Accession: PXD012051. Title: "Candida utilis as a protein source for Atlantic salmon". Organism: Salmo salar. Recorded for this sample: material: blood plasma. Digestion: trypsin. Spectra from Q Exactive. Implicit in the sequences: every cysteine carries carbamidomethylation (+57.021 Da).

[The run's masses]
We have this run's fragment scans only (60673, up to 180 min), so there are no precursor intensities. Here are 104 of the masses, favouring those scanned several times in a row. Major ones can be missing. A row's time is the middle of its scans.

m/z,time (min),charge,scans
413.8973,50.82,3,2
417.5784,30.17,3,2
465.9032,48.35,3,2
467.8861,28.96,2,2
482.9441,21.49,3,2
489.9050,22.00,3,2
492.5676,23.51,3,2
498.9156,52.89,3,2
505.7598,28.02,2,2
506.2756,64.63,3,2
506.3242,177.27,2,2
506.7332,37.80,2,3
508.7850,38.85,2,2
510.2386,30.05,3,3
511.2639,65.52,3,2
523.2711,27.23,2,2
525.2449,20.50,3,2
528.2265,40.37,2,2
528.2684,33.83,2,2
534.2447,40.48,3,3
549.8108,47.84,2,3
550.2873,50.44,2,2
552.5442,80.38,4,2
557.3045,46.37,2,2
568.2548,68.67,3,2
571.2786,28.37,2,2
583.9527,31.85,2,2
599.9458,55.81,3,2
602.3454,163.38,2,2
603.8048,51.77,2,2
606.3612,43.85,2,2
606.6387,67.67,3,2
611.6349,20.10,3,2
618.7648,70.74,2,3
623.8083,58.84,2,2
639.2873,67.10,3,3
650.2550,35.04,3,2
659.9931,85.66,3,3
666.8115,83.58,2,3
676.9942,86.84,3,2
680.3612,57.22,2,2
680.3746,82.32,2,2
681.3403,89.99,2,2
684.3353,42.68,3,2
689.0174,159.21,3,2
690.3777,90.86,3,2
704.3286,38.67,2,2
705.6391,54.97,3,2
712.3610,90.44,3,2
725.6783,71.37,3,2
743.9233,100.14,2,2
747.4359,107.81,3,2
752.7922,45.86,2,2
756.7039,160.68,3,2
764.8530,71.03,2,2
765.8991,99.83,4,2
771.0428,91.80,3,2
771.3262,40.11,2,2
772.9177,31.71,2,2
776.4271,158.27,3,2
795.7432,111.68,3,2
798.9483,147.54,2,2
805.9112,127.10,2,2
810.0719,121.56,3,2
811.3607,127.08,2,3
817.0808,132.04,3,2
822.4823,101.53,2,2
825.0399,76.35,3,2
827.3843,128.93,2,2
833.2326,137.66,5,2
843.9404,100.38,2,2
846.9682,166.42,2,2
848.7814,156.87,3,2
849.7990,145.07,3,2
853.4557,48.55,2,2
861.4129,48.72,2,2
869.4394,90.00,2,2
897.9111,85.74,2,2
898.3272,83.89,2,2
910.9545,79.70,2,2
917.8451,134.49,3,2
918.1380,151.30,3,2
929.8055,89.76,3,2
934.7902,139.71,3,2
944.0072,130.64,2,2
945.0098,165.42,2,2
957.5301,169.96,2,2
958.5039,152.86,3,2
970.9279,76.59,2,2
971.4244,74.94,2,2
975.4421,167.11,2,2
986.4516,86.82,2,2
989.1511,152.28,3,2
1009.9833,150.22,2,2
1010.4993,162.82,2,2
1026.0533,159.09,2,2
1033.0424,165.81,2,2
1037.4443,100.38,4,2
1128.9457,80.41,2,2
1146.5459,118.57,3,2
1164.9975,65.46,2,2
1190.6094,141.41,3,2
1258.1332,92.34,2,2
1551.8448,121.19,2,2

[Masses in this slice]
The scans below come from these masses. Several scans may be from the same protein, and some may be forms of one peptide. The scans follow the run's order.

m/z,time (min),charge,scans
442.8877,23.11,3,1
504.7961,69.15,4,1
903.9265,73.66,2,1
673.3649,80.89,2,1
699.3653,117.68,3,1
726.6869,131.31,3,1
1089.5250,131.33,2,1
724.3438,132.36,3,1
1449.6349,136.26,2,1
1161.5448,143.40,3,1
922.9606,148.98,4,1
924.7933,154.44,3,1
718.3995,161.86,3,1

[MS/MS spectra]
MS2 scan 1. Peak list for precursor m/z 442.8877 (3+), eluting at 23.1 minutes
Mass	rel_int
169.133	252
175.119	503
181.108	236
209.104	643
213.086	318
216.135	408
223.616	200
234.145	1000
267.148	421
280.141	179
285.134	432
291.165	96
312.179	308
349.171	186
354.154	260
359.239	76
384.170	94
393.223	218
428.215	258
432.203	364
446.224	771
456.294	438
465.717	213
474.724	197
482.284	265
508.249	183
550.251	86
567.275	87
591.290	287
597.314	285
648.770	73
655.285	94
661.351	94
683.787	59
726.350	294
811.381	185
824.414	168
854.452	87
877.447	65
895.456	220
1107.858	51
Hits: {"FFHAYSKPDSK": 0.99}
Protein: Sulfhydryl oxidase (LOC106584316, A0A1S3PBL0)
What each peak is:
181.108 internal-HA-CO
209.104 internal-HA
213.086 internal-PD
216.135 y2-H2O
223.616 y4^2
234.145 y2
267.148 a2
285.134 internal-FH
349.171 y3
428.215 y4-H2O
432.203 b3
446.224 y4
508.249 y9-NH3^2
661.351 y6
824.414 y7
877.447 y8-H2O
895.456 y8

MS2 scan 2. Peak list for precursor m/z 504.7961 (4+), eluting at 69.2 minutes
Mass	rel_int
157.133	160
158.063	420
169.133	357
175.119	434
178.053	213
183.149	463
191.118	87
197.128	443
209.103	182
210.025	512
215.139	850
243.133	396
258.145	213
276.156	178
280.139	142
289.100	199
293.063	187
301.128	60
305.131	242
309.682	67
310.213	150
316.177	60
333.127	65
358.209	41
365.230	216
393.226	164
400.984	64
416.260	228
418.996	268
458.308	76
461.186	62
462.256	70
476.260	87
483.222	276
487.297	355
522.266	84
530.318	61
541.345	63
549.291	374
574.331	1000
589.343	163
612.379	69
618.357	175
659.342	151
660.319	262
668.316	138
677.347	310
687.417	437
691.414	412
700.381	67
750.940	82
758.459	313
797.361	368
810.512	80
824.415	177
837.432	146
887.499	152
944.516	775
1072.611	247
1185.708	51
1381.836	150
Hits: {"LELAAHPVIKGEALSALQR": 0.99}
Protein: Sulfhydryl oxidase (LOC106584316, A0A1S3PBL0)
What each peak is:
169.133 internal-PV-CO
175.119 y1
197.128 internal-PV
209.103 internal-AH
215.139 a2
243.133 b2
280.139 internal-AAH
310.213 internal-PVI
358.209 y10^3
393.226 internal-LAAH
416.260 y3
487.297 y4
574.331 y5
687.417 y6
691.414 y13^2
750.940 y14-H2O^2
758.459 y7
887.499 y8
944.516 y9
1072.611 y10
1185.708 y11
1381.836 y13

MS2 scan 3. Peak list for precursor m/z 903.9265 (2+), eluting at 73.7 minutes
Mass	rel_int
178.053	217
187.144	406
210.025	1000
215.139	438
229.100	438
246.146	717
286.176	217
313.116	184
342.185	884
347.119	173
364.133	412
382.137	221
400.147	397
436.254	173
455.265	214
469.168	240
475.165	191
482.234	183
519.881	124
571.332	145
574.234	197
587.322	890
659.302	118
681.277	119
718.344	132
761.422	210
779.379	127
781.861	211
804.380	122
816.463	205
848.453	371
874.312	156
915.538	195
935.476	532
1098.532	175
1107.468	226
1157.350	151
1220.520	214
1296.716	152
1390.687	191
Hits: {"SSDGASEEEVKTPMLLN": 0.90}
Protein: H-2 class I histocompatibility antigen, Q10 alpha chain isoform X1 (LOC106569936, A0ABM3CVN0)
What each peak is:
246.146 y2
342.185 internal-PML
347.119 b4
400.147 b5-H2O
455.265 internal-PMLL
475.165 internal-SEEE
587.322 y5
659.302 b13^2
816.463 y7
874.312 b9-H2O
915.538 y8
1220.520 b12

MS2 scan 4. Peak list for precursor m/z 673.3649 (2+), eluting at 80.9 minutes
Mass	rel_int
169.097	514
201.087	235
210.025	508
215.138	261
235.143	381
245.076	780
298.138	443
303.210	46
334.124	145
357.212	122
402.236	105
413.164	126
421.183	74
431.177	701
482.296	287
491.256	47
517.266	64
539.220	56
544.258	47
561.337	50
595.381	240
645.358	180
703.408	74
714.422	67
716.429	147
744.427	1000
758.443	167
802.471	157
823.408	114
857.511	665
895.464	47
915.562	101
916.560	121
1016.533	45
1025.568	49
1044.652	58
Hits: {"TEEALVAKLGVTD": 0.45, "another sequence or form": 0.55}
Protein: Sulfhydryl oxidase (LOC106584316, A0A1S3PBL0), if the peptide is right
What each peak is:
413.164 b4-H2O
431.177 b4
544.258 b5
703.408 y7
802.471 y8
915.562 y9

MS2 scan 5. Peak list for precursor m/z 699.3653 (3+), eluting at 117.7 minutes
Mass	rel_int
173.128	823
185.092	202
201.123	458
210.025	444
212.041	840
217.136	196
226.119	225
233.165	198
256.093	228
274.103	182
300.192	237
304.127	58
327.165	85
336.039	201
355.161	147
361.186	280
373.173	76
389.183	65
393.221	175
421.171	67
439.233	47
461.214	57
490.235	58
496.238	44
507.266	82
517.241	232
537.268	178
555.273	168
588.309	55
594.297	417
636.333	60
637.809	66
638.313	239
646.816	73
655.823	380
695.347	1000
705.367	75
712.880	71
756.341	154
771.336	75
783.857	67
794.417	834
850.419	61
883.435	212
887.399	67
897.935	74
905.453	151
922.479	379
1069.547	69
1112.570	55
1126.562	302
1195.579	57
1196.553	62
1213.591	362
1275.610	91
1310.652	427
Hits: {"GDTVSLVLPSGFQVTSNAFR at M+1": 0.99}
Protein: Complement C1q-like protein 4 (LOC106566534, A0A1S3LGM9)
What each peak is:
173.128 internal-TV-CO
185.092 internal-PS
201.123 internal-TV
256.093 b3-H2O
274.103 b3
300.192 internal-VSL
355.161 b4-H2O
373.173 b4
389.183 internal-PSGF
393.221 y3
490.235 y4-NH3
507.266 y4
517.241 internal-PSGFQ
555.273 b6-H2O
594.297 y5
646.816 y12-H2O^2
655.823 y12^2
695.347 y6
794.417 y7
905.453 y8-NH3
922.479 y8
1069.547 y9
1126.562 y10
1195.579 y11-H2O
1196.553 y11-NH3
1213.591 y11
1310.652 y12

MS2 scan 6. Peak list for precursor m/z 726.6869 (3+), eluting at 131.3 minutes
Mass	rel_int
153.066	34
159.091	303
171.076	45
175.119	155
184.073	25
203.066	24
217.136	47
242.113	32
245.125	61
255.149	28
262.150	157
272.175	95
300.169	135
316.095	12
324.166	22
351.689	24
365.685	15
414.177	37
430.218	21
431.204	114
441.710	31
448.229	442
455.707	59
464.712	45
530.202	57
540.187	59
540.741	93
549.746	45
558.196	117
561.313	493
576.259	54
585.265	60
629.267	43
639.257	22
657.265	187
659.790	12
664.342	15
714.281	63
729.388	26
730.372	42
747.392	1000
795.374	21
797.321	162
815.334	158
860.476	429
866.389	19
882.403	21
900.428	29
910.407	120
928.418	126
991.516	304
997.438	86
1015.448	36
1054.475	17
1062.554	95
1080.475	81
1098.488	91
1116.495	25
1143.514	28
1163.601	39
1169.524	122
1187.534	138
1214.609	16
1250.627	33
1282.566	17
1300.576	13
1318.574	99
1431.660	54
Hits: {"DSMSHVGTLSTAMLWLWSR": 0.99}
Protein: Sulfhydryl oxidase (LOC106584316, A0A1S3PBL0)
What each peak is:
159.091 imm. W
175.119 y1
203.066 b2
245.125 y2-NH3
262.150 y2
272.175 internal-LW-CO
300.169 internal-LW
316.095 b3-H2O
324.166 internal-SHV
365.685 y5-NH3^2
430.218 y3-H2O
431.204 y3-NH3
448.229 y3
455.707 b9-H2O^2
464.712 b9^2
530.202 a5
540.187 b5-H2O
549.746 b11-H2O^2
558.196 b5
561.313 y4
585.265 b12-H2O^2
629.267 a6
639.257 b6-H2O
657.265 b6
659.790 b13^2
714.281 b7
729.388 y5-H2O
730.372 y5-NH3
747.392 y5
797.321 b8-H2O
815.334 b8
860.476 y6
900.428 a9
910.407 b9-H2O
928.418 b9
991.516 y7
997.438 b10-H2O
1015.448 b10
1062.554 y8
1098.488 b11-H2O
1116.495 b11
1163.601 y9
1169.524 b12-H2O
1187.534 b12
1250.627 y10
1318.574 b13
1431.660 b14

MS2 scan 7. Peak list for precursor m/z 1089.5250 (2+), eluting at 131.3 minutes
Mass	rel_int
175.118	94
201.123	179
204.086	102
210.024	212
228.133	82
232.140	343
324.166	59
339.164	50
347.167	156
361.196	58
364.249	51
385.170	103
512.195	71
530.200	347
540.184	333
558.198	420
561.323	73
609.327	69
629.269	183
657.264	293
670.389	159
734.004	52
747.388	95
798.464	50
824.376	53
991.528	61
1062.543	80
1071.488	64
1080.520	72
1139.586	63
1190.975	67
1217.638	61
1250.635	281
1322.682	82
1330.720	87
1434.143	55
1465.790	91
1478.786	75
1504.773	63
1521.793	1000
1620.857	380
Same neutral mass as scan 6, in a different charge state and at about the same time. The peaks in common include scan 6's b5, b6, y1, y4, y5, y7, y8 and y10.
Hits: {"DSMSHVGTLSTAMLWLWSR": 0.90}
Protein: Sulfhydryl oxidase (LOC106584316, A0A1S3PBL0)
What each peak is:
175.118 y1
201.123 internal-LS
324.166 internal-SHV
530.200 a5
540.184 b5-H2O
558.198 b5
561.323 y4
629.269 a6
657.264 b6
747.388 y5
991.528 y7
1062.543 y8
1080.520 precursor-H2O^2
1250.635 y10
1504.773 y13-NH3
1521.793 y13
1620.857 y14

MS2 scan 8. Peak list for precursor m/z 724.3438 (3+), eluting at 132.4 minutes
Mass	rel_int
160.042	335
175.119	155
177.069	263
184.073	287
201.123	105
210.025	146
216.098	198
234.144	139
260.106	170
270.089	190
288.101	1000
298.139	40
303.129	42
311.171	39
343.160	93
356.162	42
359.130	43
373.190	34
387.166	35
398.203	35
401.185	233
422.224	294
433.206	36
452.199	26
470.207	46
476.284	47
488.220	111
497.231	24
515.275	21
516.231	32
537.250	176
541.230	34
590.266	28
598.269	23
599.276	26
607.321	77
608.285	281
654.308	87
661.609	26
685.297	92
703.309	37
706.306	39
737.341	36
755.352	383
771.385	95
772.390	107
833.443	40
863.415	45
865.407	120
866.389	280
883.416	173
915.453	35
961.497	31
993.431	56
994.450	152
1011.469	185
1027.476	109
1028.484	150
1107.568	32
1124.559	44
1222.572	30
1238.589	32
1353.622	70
Hits: unassigned

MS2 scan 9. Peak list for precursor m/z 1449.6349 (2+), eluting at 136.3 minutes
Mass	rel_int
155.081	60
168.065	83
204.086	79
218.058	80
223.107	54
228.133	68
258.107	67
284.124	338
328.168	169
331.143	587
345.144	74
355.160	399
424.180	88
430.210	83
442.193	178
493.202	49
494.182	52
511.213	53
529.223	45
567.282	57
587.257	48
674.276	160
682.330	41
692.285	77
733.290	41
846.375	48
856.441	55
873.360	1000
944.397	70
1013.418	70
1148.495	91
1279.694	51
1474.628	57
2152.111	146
Hits: no reliable match

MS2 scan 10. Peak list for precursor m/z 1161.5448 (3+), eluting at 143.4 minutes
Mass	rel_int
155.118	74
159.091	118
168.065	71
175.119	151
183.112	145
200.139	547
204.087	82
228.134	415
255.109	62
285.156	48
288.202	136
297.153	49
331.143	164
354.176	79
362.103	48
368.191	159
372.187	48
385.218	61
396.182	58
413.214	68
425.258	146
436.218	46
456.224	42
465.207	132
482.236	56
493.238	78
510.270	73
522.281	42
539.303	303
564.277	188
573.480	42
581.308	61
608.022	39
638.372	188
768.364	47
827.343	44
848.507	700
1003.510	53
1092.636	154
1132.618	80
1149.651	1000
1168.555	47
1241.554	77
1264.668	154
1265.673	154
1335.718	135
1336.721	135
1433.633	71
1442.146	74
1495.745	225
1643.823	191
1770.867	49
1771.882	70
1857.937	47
Hits: {"NLGGASVWTLDMDDFSGAFCADGPFPLVNHLR at M+3": 0.99}
Protein: chitinase (chia.1, A0A1S3P6P2)
What each peak is:
159.091 imm. W
175.119 y1
200.139 a2
228.134 b2
285.156 b3
288.202 y2
362.103 internal-DMD
385.218 a5
396.182 b5-NH3
413.214 b5
425.258 y3
482.236 b6-H2O
522.281 y4-NH3
539.303 y4
581.308 b7-H2O
638.372 y5
768.364 b8-NH3
848.507 y7
1092.636 y9
1132.618 y10-NH3
1149.651 y10
1264.668 y11
1265.673 y11 M+1
1335.718 y12
1336.721 y12 M+1
1495.745 y13
1770.867 y16
1771.882 y16 M+1

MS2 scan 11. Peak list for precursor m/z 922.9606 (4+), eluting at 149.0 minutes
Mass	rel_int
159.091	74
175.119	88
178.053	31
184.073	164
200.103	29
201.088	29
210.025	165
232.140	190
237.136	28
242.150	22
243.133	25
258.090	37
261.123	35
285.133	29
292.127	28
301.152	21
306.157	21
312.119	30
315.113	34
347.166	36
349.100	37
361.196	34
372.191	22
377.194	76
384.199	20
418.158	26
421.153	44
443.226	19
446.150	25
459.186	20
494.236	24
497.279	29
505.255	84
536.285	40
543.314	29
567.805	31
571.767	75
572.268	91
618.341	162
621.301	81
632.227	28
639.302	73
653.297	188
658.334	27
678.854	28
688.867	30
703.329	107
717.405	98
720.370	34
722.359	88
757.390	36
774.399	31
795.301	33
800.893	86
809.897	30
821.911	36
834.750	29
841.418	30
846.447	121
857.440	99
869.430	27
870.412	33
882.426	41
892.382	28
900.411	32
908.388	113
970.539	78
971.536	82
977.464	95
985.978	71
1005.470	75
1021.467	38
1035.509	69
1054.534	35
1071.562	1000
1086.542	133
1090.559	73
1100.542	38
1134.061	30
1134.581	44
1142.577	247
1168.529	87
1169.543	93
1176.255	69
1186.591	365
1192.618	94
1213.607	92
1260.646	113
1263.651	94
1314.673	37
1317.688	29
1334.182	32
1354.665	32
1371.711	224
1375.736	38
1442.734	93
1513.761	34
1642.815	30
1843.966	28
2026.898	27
Hits: {"YPCGMWILFHVLTVQAEEAAGKDPQEVLQAMR at M+1": 0.99}
Protein: Sulfhydryl oxidase (LOC106584316, A0A1S3PBL0)
What each peak is:
159.091 imm. W
175.119 y1
200.103 internal-QA
201.088 internal-AE
237.136 internal-HV
242.150 internal-LQ
258.090 internal-PC
261.123 b2
285.133 internal-FH
301.152 internal-GKD
306.157 y2
315.113 internal-PCG
349.100 internal-CGM
377.194 y3
421.153 b3
446.150 internal-PCGM
505.255 y4
536.285 y9^2
618.341 y5
632.227 internal-PCGMW
653.297 b10^2
717.405 y6
757.390 y14^2
795.301 b6
800.893 b13-H2O^2
809.897 b13^2
821.911 y15^2
834.750 b22^3
846.447 y7
908.388 b7
977.464 y18-NH3^2
985.978 y18^2
1021.467 b8
1035.509 y19^2
1054.534 y9-NH3
1071.562 y9
1134.061 y21-NH3^2
1142.577 y21^2
1168.529 b9
1169.543 y10-NH3
1186.591 y10
1260.646 y23^2
1314.673 y11
1334.182 y24^2
1354.665 y12-NH3
1371.711 y12
1442.734 y13
1513.761 y14
1642.815 y15

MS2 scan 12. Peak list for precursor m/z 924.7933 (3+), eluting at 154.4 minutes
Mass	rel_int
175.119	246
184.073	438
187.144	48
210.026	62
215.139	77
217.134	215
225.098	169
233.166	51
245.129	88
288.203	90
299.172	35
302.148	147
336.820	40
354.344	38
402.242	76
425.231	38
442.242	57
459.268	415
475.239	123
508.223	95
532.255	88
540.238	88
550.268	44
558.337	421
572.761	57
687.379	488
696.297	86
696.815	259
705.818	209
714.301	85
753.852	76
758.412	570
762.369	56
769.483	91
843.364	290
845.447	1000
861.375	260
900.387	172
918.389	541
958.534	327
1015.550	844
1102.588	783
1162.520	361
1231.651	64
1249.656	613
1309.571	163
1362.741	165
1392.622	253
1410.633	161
Hits: {"HSISDSSFGPFFTLFSGLSAEVGNLR": 0.99}
Protein: Complement C1q-like protein 4 (LOC106566534, A0A1S3LGM9)
What each peak is:
175.119 y1
187.144 internal-TL-CO
215.139 internal-TL
217.134 internal-PF-CO
225.098 b2
245.129 internal-PF
288.203 y2
302.148 internal-FGP
402.242 y3
442.242 y4-NH3
459.268 y4
508.223 b10^2
540.238 b5
558.337 y5
572.761 b11-H2O^2
687.379 y6
696.297 b7-H2O
696.815 b13-H2O^2
705.818 b13^2
714.301 b7
758.412 y7
762.369 b14^2
843.364 b8-H2O
845.447 y8
861.375 b8
900.387 b9-H2O
918.389 b9
958.534 y9
1015.550 y10
1102.588 y11
1162.520 b11
1231.651 y12-H2O
1249.656 y12
1309.571 b12
1362.741 y13
1392.622 b13-H2O
1410.633 b13

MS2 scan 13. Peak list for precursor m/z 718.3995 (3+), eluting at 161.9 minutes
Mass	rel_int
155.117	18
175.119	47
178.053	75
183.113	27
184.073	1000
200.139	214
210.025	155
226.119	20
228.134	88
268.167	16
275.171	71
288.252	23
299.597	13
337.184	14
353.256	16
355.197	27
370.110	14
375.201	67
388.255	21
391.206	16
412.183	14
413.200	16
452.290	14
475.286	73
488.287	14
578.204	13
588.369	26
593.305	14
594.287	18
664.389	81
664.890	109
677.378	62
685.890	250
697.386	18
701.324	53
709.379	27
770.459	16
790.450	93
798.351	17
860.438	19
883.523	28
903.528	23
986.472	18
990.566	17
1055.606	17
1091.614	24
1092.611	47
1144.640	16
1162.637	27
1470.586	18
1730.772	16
Hits: {"QDGRVPMHKLFLELLEAR at M+1": 0.60, "another sequence or form": 0.40}
Protein: Estrogen-related receptor gamma-like (LOC106571477, A0A1S3MAV6), if the peptide is right
What each peak is:
175.119 y1
375.201 y3
488.287 y4
790.450 y13-NH3^2
990.566 y8
1162.637 b10

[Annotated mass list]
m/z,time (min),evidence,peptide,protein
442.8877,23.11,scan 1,FFHAYSKPDSK,Sulfhydryl oxidase (A0A1S3PBL0)
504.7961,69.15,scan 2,LELAAHPVIKGEALSALQR,Sulfhydryl oxidase (A0A1S3PBL0)
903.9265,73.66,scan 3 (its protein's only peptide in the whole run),SSDGASEEEVKTPMLLN,"H-2 class I histocompatibility antigen, Q10 alpha chain isoform X1 (A0ABM3CVN0) (rests on one peptide)"
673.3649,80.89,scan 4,TEEALVAKLGVTD (only a guess),"Sulfhydryl oxidase (A0A1S3PBL0), if the peptide is right"
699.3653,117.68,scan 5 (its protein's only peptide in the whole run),GDTVSLVLPSGFQVTSNAFR at M+1,Complement C1q-like protein 4 (A0A1S3LGM9) (rests on one peptide)
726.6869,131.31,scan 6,DSMSHVGTLSTAMLWLWSR,Sulfhydryl oxidase (A0A1S3PBL0)
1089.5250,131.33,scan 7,DSMSHVGTLSTAMLWLWSR,Sulfhydryl oxidase (A0A1S3PBL0)
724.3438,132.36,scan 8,no label,-
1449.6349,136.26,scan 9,no label,-
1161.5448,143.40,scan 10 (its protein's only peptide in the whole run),NLGGASVWTLDMDDFSGAFCADGPFPLVNHLR at M+3,chia.1 (rests on one peptide)
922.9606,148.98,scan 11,YPCGMWILFHVLTVQAEEAAGKDPQEVLQAMR at M+1,Sulfhydryl oxidase (A0A1S3PBL0)
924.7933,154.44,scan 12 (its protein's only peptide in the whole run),HSISDSSFGPFFTLFSGLSAEVGNLR,Complement C1q-like protein 4 (A0A1S3LGM9) (rests on one peptide)
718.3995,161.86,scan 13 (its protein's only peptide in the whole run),QDGRVPMHKLFLELLEAR at M+1 (uncertain),"Estrogen-related receptor gamma-like (A0A1S3MAV6), if the peptide is right (rests on one peptide)"

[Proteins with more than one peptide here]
- Scans 1, 2, 6, 7 and 11: 4 peptides of Sulfhydryl oxidase (LOC106584316, A0A1S3PBL0). These scans cover residues 132-142, 324-342, 415-446 and 468-486 of its 812 residues. Scan 4 may belong here too.
- Scans 5 and 12: 2 peptides of Complement C1q-like protein 4 (LOC106566534, A0A1S3LGM9). These scans cover residues 56-81 and 205-224 of its 241 residues.